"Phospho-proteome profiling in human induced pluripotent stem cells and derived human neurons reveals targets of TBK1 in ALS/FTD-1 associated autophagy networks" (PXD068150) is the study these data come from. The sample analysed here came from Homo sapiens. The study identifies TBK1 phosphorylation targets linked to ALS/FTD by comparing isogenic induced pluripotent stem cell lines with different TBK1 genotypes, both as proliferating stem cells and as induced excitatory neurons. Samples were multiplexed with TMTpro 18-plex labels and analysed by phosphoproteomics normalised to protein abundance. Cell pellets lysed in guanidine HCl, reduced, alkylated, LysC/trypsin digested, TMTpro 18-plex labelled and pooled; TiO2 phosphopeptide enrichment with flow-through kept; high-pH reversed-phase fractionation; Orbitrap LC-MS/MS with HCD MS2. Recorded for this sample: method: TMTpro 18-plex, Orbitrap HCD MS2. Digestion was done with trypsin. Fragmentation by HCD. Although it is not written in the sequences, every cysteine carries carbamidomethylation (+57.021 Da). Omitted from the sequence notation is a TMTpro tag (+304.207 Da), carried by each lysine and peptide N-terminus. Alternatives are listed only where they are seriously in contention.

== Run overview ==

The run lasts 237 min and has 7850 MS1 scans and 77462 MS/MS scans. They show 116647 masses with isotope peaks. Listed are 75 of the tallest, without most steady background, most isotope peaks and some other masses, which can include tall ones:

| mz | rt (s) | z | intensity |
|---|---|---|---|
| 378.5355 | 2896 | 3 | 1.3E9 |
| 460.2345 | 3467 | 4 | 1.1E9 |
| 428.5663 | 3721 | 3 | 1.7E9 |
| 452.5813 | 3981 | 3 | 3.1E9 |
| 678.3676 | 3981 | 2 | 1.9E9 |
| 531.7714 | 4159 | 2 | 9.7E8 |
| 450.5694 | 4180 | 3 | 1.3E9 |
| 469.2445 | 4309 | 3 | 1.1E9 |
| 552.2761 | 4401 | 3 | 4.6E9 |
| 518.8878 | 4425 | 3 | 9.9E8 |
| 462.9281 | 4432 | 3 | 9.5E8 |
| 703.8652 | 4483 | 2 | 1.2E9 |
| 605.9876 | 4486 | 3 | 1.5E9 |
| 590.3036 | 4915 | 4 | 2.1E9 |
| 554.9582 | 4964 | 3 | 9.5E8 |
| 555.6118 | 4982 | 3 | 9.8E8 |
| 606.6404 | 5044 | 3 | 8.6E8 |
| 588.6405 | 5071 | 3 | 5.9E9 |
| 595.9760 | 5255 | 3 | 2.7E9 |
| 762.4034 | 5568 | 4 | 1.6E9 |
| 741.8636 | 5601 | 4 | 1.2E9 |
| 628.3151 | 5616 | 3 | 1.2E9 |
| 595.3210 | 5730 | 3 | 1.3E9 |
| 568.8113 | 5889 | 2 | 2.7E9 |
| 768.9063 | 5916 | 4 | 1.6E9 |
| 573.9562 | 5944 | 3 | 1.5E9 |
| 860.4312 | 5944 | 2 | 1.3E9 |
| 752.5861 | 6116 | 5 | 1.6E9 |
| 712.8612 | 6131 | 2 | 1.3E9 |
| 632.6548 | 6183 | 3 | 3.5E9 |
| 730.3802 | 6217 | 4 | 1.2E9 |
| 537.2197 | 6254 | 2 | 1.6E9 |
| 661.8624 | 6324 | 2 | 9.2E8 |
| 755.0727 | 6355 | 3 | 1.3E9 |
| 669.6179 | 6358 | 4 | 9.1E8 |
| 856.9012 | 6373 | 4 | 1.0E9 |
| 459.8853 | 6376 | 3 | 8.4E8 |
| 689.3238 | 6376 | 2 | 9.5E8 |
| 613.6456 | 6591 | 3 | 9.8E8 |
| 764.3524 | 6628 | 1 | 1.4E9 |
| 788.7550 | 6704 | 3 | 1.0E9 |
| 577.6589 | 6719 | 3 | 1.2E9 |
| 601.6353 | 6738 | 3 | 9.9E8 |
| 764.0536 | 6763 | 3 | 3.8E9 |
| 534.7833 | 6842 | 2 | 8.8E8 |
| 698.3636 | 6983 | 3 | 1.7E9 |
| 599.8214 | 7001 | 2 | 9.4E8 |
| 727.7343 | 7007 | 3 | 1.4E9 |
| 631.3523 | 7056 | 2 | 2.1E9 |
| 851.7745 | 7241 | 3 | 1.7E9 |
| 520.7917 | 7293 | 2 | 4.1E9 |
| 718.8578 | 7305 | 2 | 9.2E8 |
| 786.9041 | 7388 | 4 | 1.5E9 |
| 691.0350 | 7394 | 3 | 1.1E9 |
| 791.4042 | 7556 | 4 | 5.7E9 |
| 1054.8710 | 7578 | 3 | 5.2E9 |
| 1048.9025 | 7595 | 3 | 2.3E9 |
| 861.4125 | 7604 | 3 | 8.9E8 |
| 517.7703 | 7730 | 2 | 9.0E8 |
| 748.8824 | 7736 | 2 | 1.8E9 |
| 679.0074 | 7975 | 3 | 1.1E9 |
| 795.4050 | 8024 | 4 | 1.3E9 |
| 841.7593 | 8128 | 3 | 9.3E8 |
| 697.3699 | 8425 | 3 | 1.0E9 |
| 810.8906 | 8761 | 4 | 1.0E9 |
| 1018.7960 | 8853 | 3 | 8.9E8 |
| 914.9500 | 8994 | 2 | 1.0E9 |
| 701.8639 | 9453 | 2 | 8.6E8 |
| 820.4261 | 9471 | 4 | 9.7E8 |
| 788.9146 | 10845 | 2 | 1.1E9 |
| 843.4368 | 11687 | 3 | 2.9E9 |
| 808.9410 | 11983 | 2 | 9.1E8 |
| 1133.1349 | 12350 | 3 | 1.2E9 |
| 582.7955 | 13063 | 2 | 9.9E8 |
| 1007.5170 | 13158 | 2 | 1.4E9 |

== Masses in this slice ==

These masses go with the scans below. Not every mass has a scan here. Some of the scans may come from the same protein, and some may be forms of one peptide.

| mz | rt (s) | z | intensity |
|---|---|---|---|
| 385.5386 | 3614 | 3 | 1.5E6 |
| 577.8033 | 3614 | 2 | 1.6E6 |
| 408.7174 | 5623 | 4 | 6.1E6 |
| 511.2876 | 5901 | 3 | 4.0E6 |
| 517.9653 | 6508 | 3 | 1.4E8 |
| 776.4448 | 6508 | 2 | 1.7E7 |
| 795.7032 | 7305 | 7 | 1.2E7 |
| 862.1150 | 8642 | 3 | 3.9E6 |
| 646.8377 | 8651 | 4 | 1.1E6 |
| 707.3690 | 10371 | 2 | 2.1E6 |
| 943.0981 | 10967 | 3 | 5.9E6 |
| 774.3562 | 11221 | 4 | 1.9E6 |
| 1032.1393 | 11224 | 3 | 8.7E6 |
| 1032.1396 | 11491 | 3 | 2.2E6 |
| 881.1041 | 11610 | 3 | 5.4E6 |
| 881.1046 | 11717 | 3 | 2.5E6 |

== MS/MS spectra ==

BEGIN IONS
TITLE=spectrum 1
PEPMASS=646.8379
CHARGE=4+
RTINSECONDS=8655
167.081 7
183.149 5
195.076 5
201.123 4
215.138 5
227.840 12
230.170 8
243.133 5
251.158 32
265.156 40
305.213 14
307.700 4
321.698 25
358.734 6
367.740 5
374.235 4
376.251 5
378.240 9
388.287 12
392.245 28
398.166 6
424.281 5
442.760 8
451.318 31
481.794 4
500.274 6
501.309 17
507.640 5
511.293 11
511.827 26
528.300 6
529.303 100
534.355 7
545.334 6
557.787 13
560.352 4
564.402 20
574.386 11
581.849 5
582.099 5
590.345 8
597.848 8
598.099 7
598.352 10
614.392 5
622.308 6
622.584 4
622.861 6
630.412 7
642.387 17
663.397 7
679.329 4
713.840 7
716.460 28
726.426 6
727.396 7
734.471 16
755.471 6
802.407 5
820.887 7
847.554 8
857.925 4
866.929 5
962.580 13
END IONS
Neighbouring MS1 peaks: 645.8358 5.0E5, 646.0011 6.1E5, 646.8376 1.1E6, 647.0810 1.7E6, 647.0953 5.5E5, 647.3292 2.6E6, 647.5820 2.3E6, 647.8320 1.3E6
Labelled peaks:
- y1, 451.318
- b4++, 511.827
- cleaved tag, 305.213
- y2, 598.352
- b3, 590.345
- y3-CH4SO, 663.397
- y3, 727.396
- y2-CH4SO, 534.355
- b1, 376.251
- b5++, 560.352
Matches:
1. AVDKPPS(ph)PS(ph)PIEM(ox)K - 90%
Source protein: BCL11 transcription factor A (BCL11A, Q9H165)

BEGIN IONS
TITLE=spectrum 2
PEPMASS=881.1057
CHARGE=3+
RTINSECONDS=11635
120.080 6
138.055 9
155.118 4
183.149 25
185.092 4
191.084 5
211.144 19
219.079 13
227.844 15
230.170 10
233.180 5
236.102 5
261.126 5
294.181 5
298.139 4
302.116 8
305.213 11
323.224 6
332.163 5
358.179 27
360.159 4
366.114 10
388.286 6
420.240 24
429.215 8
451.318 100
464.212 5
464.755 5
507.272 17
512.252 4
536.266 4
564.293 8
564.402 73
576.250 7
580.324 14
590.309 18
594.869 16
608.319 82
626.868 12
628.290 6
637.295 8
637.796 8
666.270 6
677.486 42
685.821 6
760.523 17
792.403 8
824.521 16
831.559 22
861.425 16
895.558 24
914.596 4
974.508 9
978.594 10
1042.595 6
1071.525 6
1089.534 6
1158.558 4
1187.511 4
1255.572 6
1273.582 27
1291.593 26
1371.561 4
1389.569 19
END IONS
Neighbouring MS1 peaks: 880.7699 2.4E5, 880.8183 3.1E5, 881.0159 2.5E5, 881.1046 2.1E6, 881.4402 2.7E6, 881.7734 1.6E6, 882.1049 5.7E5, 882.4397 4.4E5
Labelled peaks:
- y1, 451.318
- b3, 608.319
- y2, 564.402
- y3, 677.486
- internal-PLM(ox), 358.179
- b10-H3PO4, 1291.593
- internal-PL-CO, 183.149
- y5, 895.558
- b1, 420.240
- y5-CH4SO, 831.559
- internal-PL, 211.144
- b10, 1389.569
- b3-H2O, 590.309
- y4-CH4SO, 760.523
- b2, 507.272
- b6-H3PO4, 861.425
- y4, 824.521
- y8-CH4SO++, 594.869
- a3, 580.324
- internal-M(ox)A, 219.079
- y8++, 626.868
- cleaved tag, 305.213
- y6-CH4SO, 978.594
- internal-M(ox)AM(ox), 366.114
- b7-H3PO4, 974.508
- b5, 792.403
- internal-PLM(ox)A, 429.215
- internal-PLM(ox)AM(ox), 576.250
- b8-H3PO4, 1089.534
- y6, 1042.595
- internal-M(ox)A-CO, 191.084
- internal-LM(ox), 261.126
- internal-LM(ox)A, 332.163
- internal-PS, 185.092
- b8, 1187.511
- b10-H2O, 1371.561
Matches:
1. DSTPSS(ph)LDSDPLM(ox)AM(ox)LLK - 90%
2. DSTPS(ph)SLDSDPLM(ox)AM(ox)LLK - 5%
Positional isomers that this scan does not fully resolve.
Source protein: Neuron navigator 1 (NAV1, Q8NEY1)

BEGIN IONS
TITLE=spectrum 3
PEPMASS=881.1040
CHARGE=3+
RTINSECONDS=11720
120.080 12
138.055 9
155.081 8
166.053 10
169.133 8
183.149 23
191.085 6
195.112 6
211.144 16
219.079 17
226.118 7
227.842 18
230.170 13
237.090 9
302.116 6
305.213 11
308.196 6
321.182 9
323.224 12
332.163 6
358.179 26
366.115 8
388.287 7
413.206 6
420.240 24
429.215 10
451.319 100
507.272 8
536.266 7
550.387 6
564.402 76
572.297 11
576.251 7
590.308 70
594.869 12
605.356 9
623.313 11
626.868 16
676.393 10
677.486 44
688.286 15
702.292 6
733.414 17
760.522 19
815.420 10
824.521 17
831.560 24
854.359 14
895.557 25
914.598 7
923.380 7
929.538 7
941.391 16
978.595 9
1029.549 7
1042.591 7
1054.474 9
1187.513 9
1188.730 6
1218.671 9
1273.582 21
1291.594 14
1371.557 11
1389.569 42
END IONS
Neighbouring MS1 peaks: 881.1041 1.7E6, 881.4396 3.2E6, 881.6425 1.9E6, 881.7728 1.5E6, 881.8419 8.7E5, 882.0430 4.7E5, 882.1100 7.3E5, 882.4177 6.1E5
Same precursor as scan 2. A modification may sit on another residue here, which would move the fragments between the two sites. Shared peaks include that scan's b10, y1, y2, y3, y4, y5, y6 and y8++.
Labelled peaks:
- y1, 451.319
- y2, 564.402
- b3-H3PO4, 590.308
- y3, 677.486
- b10, 1389.569
- internal-PLM(ox), 358.179
- y5, 895.557
- b1, 420.240
- y5-CH4SO, 831.560
- internal-PL-CO, 183.149
- y4-CH4SO, 760.522
- y4, 824.521
- internal-M(ox)A, 219.079
- internal-PL, 211.144
- y8++, 626.868
- b6-H2O, 941.391
- b3, 688.286
- b10-H3PO4, 1291.594
- b5-H2O, 854.359
- y8-CH4SO++, 594.869
- cleaved tag, 305.213
- b10-H2O, 1371.557
- internal-PLM(ox)A, 429.215
- b8, 1187.513
- y6-CH4SO, 978.595
- b7-H2O, 1054.474
- b2, 507.272
- internal-M(ox)AM(ox), 366.115
- y6, 1042.591
- internal-PLM(ox)AM(ox), 576.251
- y8-CH4SO, 1188.730
- internal-LM(ox)A, 332.163
- internal-M(ox)A-CO, 191.085
Matches:
1. DST(ph)PSSLDSDPLM(ox)AM(ox)LLK - 95%
Source protein: Neuron navigator 1 (NAV1, Q8NEY1)

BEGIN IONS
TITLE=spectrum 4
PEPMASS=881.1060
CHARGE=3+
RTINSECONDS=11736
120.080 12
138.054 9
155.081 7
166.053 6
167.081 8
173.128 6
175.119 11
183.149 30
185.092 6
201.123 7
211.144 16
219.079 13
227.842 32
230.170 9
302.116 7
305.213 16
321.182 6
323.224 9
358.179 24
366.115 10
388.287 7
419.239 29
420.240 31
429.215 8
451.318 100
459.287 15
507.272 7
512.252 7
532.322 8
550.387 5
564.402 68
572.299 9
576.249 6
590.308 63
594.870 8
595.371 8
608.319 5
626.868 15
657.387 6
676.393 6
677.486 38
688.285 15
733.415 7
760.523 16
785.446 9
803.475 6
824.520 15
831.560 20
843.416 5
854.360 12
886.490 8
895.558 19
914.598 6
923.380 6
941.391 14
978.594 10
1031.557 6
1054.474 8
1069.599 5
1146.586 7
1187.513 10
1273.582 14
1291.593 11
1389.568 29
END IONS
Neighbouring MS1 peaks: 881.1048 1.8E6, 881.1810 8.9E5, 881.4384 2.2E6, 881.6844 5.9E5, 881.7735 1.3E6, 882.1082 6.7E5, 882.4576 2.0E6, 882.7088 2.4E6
Same precursor as scan 2, but 2 min later. A modification may sit on another residue here, which would move the fragments between the two sites. Recurring here: scan 2's b8, b10, y1, y2, y3, y4, y5 and y8++.
Labelled peaks:
- y1, 451.318
- y2, 564.402
- b3-H3PO4, 590.308
- y3, 677.486
- b1, 420.240
- internal-PL-CO, 183.149
- b10, 1389.568
- internal-PLM(ox), 358.179
- y5-CH4SO, 831.560
- y5, 895.558
- cleaved tag, 305.213
- internal-PL, 211.144
- y4-CH4SO, 760.523
- y4, 824.520
- b3, 688.285
- y8++, 626.868
- b6-H2O, 941.391
- internal-M(ox)A, 219.079
- b5-H2O, 854.360
- b10-H3PO4, 1291.593
- b8, 1187.513
- internal-M(ox)AM(ox), 366.115
- y6-CH4SO, 978.594
- y8-CH4SO++ 13C, 595.371
- internal-PS-H2O, 167.081
- y8-CH4SO++, 594.870
- b7-H2O, 1054.474
- internal-PLM(ox)A, 429.215
- b2, 507.272
- internal-SL, 201.123
- internal-SL-CO, 173.128
- internal-PLM(ox)AM(ox), 576.249
- internal-PS, 185.092
Matches:
1. DST(ph)PSSLDSDPLM(ox)AM(ox)LLK - 90%
2. DSTPS(ph)SLDSDPLM(ox)AM(ox)LLK - 5%
Positional isomers that this scan does not fully resolve.
Source protein: Neuron navigator 1 (NAV1, Q8NEY1)

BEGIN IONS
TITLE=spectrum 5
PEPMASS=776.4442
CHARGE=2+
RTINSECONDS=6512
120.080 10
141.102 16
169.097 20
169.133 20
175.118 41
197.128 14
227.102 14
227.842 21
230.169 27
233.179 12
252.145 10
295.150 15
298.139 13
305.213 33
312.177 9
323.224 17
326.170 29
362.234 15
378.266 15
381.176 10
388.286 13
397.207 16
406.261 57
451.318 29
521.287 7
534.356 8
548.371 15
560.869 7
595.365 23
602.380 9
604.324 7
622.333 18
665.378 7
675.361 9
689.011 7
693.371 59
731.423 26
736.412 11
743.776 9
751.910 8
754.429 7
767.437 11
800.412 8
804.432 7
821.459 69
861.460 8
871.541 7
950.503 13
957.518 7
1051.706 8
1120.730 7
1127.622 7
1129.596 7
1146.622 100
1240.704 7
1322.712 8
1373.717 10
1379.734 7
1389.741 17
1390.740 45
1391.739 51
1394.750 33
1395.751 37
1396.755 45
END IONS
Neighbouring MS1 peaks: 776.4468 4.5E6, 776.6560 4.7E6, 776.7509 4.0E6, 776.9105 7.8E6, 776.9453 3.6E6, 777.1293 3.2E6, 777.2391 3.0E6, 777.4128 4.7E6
Labelled peaks:
- y10, 1146.622
- y7, 821.459
- b1, 406.261
- y1, 175.118
- cleaved tag, 305.213
- internal-PVE, 326.170
- b4, 731.423
- y5, 595.365
- internal-PEVA, 397.207
- a1, 378.266
- y2-NH3, 295.150
- y8, 950.503
- precursor-H2O++, 767.437
- b3, 602.380
- y2, 312.177
- b8, 1127.622
- y7-NH3, 804.432
- b9, 1240.704
- y10-NH3, 1129.596
- b6, 957.518
Matches:
1. TPVEPEVAIHR - 99%
Source protein: Small ribosomal subunit protein uS10 (RPS20, P60866)

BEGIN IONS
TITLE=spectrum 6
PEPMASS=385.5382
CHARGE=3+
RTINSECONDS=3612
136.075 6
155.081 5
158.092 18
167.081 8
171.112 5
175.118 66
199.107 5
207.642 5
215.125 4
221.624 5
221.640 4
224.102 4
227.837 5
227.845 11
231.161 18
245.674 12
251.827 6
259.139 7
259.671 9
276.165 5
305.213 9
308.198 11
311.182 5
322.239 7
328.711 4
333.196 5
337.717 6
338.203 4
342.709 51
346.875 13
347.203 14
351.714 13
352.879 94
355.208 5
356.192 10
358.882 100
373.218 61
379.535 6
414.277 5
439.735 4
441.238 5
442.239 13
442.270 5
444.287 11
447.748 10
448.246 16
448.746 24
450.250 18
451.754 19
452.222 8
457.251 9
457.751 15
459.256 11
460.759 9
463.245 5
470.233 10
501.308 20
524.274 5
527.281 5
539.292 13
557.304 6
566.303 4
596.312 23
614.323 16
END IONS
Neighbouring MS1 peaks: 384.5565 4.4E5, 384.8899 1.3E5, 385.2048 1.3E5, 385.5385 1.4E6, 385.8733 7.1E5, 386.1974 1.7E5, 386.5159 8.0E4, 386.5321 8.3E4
Labelled peaks:
- precursor-H3PO4+++, 352.879
- y1, 175.118
- y3, 373.218
- b4-H3PO4++, 342.709
- y6-H3PO4, 596.312
- b2-NH3, 501.308
- y1-NH3, 158.092
- b1++, 231.161
- y4-H3PO4, 442.239
- y5-H3PO4, 539.292
- b3++, 308.198
- y3-NH3, 356.192
- cleaved tag, 305.213
- b2++, 259.671
- y2-NH3, 259.139
- precursor-H2O+++, 379.535
- internal-GP, 155.081
- y2, 276.165
- internal-PT-CO, 171.112
- y3-H2O, 355.208
- y4-H3PO4++, 221.624
- internal-PT, 199.107
Matches:
1. RGPS(ph)PTR - 99%
Source protein: Zinc finger protein 516 (ZNF516, Q92618)

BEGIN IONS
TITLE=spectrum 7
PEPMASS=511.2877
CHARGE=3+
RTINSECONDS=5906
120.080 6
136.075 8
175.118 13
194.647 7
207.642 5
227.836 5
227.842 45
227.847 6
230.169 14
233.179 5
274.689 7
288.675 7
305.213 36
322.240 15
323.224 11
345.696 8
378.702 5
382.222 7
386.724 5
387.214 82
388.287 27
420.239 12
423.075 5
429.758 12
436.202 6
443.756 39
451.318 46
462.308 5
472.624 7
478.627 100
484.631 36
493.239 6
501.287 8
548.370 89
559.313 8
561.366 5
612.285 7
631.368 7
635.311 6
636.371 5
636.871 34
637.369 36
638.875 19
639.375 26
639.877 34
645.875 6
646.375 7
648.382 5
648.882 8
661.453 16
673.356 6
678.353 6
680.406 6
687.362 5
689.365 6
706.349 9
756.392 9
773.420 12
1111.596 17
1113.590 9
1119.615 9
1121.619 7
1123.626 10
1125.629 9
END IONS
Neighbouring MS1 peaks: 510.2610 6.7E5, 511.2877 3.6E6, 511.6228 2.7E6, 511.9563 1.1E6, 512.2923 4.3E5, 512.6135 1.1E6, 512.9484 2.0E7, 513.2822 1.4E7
Labelled peaks:
- precursor-H3PO4+++, 478.627
- y2, 548.370
- b4-H3PO4++, 387.214
- y1, 451.318
- b5-H3PO4++, 443.756
- cleaved tag, 305.213
- y3, 661.453
- b1, 420.239
- b4-H3PO4, 773.420
- b2-NH3, 559.313
- b3++, 345.696
- b2++, 288.675
- y2++, 274.689
- b3-NH3, 673.356
- b4++, 436.202
Matches:
1. DRNT(ph)LPK - 99%
Source protein: Neuron navigator 1 (NAV1, Q8NEY1) (or a close relative)

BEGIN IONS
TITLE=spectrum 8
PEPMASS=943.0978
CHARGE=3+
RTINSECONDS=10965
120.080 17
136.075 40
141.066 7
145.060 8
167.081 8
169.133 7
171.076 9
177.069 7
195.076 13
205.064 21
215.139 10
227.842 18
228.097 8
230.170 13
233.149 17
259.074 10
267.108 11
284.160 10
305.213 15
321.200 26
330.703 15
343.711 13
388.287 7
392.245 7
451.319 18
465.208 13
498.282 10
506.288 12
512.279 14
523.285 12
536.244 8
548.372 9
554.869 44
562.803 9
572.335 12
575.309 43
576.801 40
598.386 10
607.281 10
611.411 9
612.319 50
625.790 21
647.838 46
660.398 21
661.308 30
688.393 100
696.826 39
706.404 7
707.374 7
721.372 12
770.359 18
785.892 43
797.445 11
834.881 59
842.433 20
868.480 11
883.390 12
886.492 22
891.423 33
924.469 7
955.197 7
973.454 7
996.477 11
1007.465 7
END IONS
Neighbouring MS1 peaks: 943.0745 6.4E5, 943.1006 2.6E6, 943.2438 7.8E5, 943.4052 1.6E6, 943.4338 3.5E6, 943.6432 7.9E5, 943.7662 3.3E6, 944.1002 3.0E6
Labelled peaks:
- b4-H3PO4, 688.393
- b12++, 834.881
- b9-H3PO4++, 612.319
- b10-H3PO4++, 647.838
- b12-H3PO4++, 785.892
- b3-H3PO4, 575.309
- imm Y, 136.075
- b8-H3PO4++, 576.801
- b10++, 696.826
- b13++, 891.423
- b9++, 661.308
- b6-H3PO4, 886.492
- internal-M(ox)G, 205.064
- b8++, 625.790
- b13-H3PO4++, 842.433
- b11++, 770.359
- y2, 233.149
- imm F, 120.080
- cleaved tag, 305.213
- b7-H3PO4++, 512.279
- internal-PTHE, 465.208
- b11-H3PO4++, 721.372
- b2, 506.288
- internal-HE, 267.108
- internal-PTHEAA, 607.281
- y2-H2O, 215.139
- internal-SG, 145.060
- internal-PTHEA, 536.244
- b15-H2O++, 1007.465
- internal-M(ox)G-CO, 177.069
- b1, 392.245
Matches:
1. SNS(ph)IPTHEAAFELYSGSQM(ox)GSTL - 70%
2. SNSIPT(ph)HEAAFELYSGSQM(ox)GSTL - 30%
Positional isomers that this scan does not fully resolve.
Source protein: Neuron navigator 1 (NAV1, Q8NEY1)

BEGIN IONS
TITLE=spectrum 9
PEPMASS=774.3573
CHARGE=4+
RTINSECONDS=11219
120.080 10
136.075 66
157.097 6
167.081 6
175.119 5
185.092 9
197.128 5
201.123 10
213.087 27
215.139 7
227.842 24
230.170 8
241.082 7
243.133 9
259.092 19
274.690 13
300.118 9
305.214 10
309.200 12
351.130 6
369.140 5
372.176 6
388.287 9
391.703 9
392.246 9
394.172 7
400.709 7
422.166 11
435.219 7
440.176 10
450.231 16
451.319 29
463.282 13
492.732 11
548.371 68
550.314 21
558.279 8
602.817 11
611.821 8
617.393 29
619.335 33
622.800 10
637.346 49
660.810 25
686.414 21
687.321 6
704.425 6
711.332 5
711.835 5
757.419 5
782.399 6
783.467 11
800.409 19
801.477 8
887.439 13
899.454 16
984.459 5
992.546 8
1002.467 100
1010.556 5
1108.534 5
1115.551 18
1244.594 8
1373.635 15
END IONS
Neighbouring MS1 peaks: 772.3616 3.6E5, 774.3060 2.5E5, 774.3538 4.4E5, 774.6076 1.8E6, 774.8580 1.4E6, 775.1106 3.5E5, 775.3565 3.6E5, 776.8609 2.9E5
Labelled peaks:
- b7, 1002.467
- y2, 548.371
- imm Y, 136.075
- b4, 637.346
- b4-H2O, 619.335
- y1, 451.319
- y3-H3PO4, 617.393
- internal-PD, 213.087
- b3, 550.314
- internal-EE, 259.092
- b5, 800.409
- b8, 1115.551
- y5++, 450.231
- y5, 899.454
- b10, 1373.635
- b2, 463.282
- y2++, 274.690
- b6, 887.439
- y3-H3PO4++, 309.200
- cleaved tag, 305.214
- internal-PS, 185.092
- internal-PDS, 300.118
- internal-IE, 243.133
- b1, 392.246
- b9, 1244.594
- y5-H3PO4, 801.477
- internal-EE-H2O, 241.082
- internal-IE-CO, 215.139
- internal-IEE, 372.176
- internal-PS-CO, 157.097
- b5-H2O, 782.399
- y4-H3PO4, 704.425
- internal-PS-H2O, 167.081
- b7-H2O, 984.459
Matches:
1. SASSYSDIEEIAT(ph)PDSSAPSS(ph)PK - 45%
2. SASSYSDIEEIATPDSS(ph)APSS(ph)PK - 30%
3. SASSYSDIEEIATPDS(ph)SAPSS(ph)PK - 25%
Positional isomers that this scan does not fully resolve.
Source protein: Neuron navigator 1 (NAV1, Q8NEY1)

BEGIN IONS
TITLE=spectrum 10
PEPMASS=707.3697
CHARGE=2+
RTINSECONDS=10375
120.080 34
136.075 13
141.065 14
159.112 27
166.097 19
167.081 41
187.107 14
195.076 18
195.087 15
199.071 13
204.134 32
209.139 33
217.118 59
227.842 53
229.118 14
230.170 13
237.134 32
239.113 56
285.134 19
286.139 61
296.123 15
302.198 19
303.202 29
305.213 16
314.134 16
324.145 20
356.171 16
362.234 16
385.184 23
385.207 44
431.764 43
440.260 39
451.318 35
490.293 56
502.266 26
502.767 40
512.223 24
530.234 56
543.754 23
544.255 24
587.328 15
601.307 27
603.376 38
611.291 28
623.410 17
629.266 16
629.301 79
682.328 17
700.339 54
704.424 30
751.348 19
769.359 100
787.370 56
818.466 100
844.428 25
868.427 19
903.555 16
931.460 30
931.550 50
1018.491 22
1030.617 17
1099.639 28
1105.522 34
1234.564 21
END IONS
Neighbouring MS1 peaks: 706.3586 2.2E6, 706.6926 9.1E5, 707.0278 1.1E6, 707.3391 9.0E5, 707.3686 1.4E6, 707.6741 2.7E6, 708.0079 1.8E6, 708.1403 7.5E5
Labelled peaks:
- b5, 818.466
- y3-H3PO4, 286.139
- y2, 217.118
- b2, 490.293
- b6, 931.550
- y4-H3PO4, 385.207
- b3, 603.376
- b4, 704.424
- b8-H3PO4, 1099.639
- b7, 1030.617
- cleaved tag, 305.213
- a6, 903.555
- b1, 362.234
Matches:
1. GQLTNIVS(ph)PT - 99%
Source protein: Neuron navigator 1 (NAV1, Q8NEY1)

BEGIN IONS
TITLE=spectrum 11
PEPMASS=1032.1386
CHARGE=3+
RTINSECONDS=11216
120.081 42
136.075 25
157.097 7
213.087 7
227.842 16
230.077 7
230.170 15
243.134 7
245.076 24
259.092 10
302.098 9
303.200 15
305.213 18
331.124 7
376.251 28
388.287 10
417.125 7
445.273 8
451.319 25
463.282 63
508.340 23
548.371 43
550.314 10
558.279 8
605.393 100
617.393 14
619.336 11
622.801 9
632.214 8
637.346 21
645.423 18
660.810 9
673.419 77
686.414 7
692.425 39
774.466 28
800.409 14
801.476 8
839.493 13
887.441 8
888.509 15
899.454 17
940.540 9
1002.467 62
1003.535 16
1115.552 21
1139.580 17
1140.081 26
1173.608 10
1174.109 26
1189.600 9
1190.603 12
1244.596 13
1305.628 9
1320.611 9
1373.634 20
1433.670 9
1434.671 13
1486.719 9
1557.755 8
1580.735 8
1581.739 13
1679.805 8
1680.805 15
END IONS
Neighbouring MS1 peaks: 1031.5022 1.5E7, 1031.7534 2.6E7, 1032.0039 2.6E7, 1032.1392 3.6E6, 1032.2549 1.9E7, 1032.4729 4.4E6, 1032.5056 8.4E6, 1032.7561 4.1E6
Labelled peaks:
- b2, 463.282
- b7, 1002.467
- y2, 548.371
- imm Y, 136.075
- y1, 451.319
- b4, 637.346
- b8, 1115.552
- b10, 1373.634
- cleaved tag, 305.213
- y5, 899.454
- b5, 800.409
- y3-H3PO4, 617.393
- b9, 1244.596
- b4-H2O, 619.336
- b3, 550.314
- b11, 1486.719
- b6, 887.441
- y5-H3PO4, 801.476
- b2-H2O, 445.273
- b12, 1557.755
Matches:
1. SASSYSDIEEIATPDS(ph)SAPSS(ph)PK - 40%
2. SASSYSDIEEIATPDSS(ph)APSS(ph)PK - 40%
3. SASSYSDIEEIAT(ph)PDSSAPSS(ph)PK - 15%
Positional isomers that this scan does not fully resolve.
Source protein: Neuron navigator 1 (NAV1, Q8NEY1)

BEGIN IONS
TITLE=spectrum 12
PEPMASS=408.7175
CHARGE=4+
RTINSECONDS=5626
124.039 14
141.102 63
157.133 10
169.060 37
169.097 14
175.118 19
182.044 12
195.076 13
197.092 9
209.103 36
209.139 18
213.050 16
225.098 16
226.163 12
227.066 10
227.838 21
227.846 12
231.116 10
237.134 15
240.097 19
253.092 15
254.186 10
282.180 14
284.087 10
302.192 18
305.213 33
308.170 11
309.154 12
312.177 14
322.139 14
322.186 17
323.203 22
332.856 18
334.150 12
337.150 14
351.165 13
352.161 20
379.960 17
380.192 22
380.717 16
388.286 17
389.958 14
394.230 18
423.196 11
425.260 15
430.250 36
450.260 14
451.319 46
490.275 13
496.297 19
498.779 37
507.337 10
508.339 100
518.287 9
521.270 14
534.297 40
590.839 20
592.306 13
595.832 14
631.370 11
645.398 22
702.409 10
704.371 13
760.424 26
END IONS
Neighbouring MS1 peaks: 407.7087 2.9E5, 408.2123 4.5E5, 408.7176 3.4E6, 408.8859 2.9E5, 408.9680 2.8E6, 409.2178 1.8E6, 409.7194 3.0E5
Labelled peaks:
- cleaved tag, 305.213
- y4, 496.297
- y1, 175.118
- y3, 425.260
- y2, 312.177
Matches:
1. T(ph)PVEPEVAIHR - 90%
Source protein: Small ribosomal subunit protein uS10 (RPS20, P60866)

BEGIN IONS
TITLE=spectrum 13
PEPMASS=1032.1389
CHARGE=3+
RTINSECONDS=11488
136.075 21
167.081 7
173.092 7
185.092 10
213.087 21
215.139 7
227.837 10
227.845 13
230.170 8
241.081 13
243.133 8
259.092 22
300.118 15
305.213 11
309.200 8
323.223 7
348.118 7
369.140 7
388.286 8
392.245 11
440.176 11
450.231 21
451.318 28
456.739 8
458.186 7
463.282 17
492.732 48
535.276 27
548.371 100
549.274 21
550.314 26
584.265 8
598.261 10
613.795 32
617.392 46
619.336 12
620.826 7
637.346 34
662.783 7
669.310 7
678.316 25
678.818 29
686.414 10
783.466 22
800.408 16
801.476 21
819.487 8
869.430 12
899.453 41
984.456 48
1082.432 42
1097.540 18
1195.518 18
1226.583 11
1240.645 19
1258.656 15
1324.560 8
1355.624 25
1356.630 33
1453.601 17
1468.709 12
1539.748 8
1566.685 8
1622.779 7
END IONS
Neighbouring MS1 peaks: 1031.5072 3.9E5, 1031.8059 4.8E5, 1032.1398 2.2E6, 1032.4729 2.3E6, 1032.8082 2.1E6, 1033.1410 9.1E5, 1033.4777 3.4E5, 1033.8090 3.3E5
Labelled peaks:
- y2, 548.371
- b7-H3PO4, 984.456
- y3-H3PO4, 617.392
- b7, 1082.432
- y5, 899.453
- b4, 637.346
- y10, 1356.630
- y10++, 678.818
- y1, 451.318
- b3, 550.314
- b10-H3PO4, 1355.624
- internal-EE, 259.092
- y5++, 450.231
- internal-PD, 213.087
- imm Y, 136.075
- y5-H3PO4, 801.476
- b8, 1195.518
- b8-H3PO4, 1097.540
- b2, 463.282
- b10, 1453.601
- b5, 800.408
- internal-PDS, 300.118
- y10-H3PO4, 1258.656
- internal-EE-H2O, 241.081
- b11-H3PO4, 1468.709
- b4-H2O, 619.336
- b6-H3PO4, 869.430
- b1, 392.245
- b9-H3PO4, 1226.583
- cleaved tag, 305.213
- internal-PS, 185.092
- b12-H3PO4, 1539.748
- internal-IE, 243.133
- y3-H3PO4++, 309.200
- b11, 1566.685
- b9, 1324.560
- internal-PDSSA, 458.186
- internal-AT, 173.092
- internal-PS-H2O, 167.081
- internal-IE-CO, 215.139
Matches:
1. SASSYS(ph)DIEEIATPDSSAPSS(ph)PK - 99%
Source protein: Neuron navigator 1 (NAV1, Q8NEY1)

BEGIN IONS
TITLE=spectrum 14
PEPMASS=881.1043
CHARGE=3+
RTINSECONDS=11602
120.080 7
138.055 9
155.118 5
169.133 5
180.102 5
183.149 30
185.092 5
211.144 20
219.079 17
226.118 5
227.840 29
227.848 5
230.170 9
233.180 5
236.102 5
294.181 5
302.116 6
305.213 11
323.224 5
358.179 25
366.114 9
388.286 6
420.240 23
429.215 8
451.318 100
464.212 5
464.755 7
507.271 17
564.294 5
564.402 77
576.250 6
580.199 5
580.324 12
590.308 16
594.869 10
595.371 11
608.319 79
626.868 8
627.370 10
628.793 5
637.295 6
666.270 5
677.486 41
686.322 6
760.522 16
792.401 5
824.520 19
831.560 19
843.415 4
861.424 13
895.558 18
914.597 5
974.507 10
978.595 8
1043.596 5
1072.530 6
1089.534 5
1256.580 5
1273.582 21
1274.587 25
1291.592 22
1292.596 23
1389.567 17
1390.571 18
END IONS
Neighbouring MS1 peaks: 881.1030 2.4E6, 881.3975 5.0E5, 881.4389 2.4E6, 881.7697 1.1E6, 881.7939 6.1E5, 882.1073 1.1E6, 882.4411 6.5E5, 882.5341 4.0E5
Same precursor as scan 3, but 2 min earlier. A modification may sit on another residue here, which would move the fragments between the two sites. Recurring here: that scan's b2, b10, y1, y2, y3, y4, y5 and y8++.
Labelled peaks:
- y1, 451.318
- b3, 608.319
- y2, 564.402
- y3, 677.486
- internal-PL-CO, 183.149
- internal-PLM(ox), 358.179
- b1, 420.240
- b10-H3PO4 13C, 1292.596
- b10-H3PO4, 1291.592
- internal-PL, 211.144
- y4, 824.520
- y5-CH4SO, 831.560
- b10 13C, 1390.571
- y5, 895.558
- b2, 507.271
- b10, 1389.567
- internal-M(ox)A, 219.079
- y4-CH4SO, 760.522
- b3-H2O, 590.308
- b6-H3PO4, 861.424
- a3, 580.324
- y8-CH4SO++ 13C, 595.371
- cleaved tag, 305.213
- y8++ 13C, 627.370
- y8-CH4SO++, 594.869
- b7-H3PO4, 974.507
- internal-M(ox)AM(ox), 366.114
- y8++, 626.868
- y6-CH4SO, 978.595
- internal-PLM(ox)A, 429.215
- internal-PLM(ox)AM(ox), 576.250
- b5, 792.401
- internal-PS, 185.092
- b8-H3PO4, 1089.534
- internal-PSS(ph)LD, 580.199
Matches:
1. DSTPSS(ph)LDSDPLM(ox)AM(ox)LLK - 90%
2. DSTPS(ph)SLDSDPLM(ox)AM(ox)LLK - 5%
Positional isomers that this scan does not fully resolve.
Source protein: Neuron navigator 1 (NAV1, Q8NEY1)

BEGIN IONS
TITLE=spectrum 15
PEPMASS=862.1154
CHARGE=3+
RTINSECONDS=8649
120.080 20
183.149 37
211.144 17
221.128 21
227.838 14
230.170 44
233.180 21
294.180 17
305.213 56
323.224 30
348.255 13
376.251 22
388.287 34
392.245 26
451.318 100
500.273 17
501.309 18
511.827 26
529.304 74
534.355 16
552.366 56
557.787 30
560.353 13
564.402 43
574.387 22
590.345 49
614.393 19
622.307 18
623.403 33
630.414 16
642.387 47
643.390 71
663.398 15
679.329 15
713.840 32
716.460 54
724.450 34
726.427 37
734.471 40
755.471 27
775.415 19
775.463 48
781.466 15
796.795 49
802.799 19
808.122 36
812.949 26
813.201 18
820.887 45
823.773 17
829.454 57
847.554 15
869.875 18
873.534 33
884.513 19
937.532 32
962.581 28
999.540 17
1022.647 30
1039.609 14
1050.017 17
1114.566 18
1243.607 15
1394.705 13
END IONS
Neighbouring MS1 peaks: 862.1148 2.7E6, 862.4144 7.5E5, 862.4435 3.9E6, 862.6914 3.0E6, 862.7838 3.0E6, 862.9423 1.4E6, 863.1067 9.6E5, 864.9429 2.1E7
The same neutral mass as scan 1, in a different charge state and at about the same time. Shared peaks include scan 1's b1, b3, b4++, b5++ and y1.
Labelled peaks:
- y1, 451.318
- b7-H3PO4++, 643.390
- precursor-H3PO4+++, 829.454
- cleaved tag, 305.213
- b3, 590.345
- y5-CH4SO, 873.534
- y5, 937.532
- b4, 1022.647
- b4++, 511.827
- b1, 376.251
- b9-H3PO4++, 775.415
- y2-CH4SO, 534.355
- y3-CH4SO, 663.398
- a1, 348.255
- b5++, 560.353
Matches:
1. AVDKPPS(ph)PS(ph)PIEM(ox)K - 99%
Source protein: BCL11 transcription factor A (BCL11A, Q9H165)

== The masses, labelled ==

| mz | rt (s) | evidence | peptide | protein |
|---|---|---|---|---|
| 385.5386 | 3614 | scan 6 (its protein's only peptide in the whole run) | RGPS(ph)PTR | ZNF516 (rests on one peptide) |
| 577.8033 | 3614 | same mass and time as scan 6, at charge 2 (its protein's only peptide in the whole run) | RGPS(ph)PTR | ZNF516 (rests on one peptide) |
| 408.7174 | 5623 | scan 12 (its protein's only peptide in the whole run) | T(ph)PVEPEVAIHR | RPS20 (rests on one peptide) |
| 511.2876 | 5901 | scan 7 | DRNT(ph)LPK | NAV1 (or a close relative) |
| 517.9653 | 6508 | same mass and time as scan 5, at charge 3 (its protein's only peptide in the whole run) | TPVEPEVAIHR | RPS20 (rests on one peptide) |
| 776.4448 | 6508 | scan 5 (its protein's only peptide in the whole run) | TPVEPEVAIHR | RPS20 (rests on one peptide) |
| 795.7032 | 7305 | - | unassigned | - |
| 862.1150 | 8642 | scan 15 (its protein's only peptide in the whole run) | AVDKPPS(ph)PS(ph)PIEM(ox)K | BCL11A (rests on one peptide) |
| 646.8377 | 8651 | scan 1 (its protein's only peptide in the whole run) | AVDKPPS(ph)PS(ph)PIEM(ox)K | BCL11A (rests on one peptide) |
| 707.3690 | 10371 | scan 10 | GQLTNIVS(ph)PT | NAV1 |
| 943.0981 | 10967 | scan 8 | SNS(ph)IPTHEAAFELYSGSQM(ox)GSTL (site uncertain) | NAV1 |
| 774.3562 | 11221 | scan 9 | SASSYSDIEEIAT(ph)PDSSAPSS(ph)PK (site uncertain) | NAV1 |
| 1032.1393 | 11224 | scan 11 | SASSYSDIEEIATPDS(ph)SAPSS(ph)PK (site uncertain) | NAV1 |
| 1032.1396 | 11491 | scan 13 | SASSYS(ph)DIEEIATPDSSAPSS(ph)PK | NAV1 |
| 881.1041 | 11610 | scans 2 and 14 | DSTPSS(ph)LDSDPLM(ox)AM(ox)LLK (site uncertain) | NAV1 |
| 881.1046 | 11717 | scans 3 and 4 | DST(ph)PSSLDSDPLM(ox)AM(ox)LLK | NAV1 |

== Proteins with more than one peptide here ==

- Scans 2, 3, 4, 7, 8, 9, 10, 11, 13 and 14: 5 peptides of Neuron navigator 1 (NAV1, Q8NEY1). These scans cover residues 939-945, 993-1002, 1012-1034, 1233-1255 and 1835-1852 of its 1877 residues. 1 of the peptides could also come from a close relative.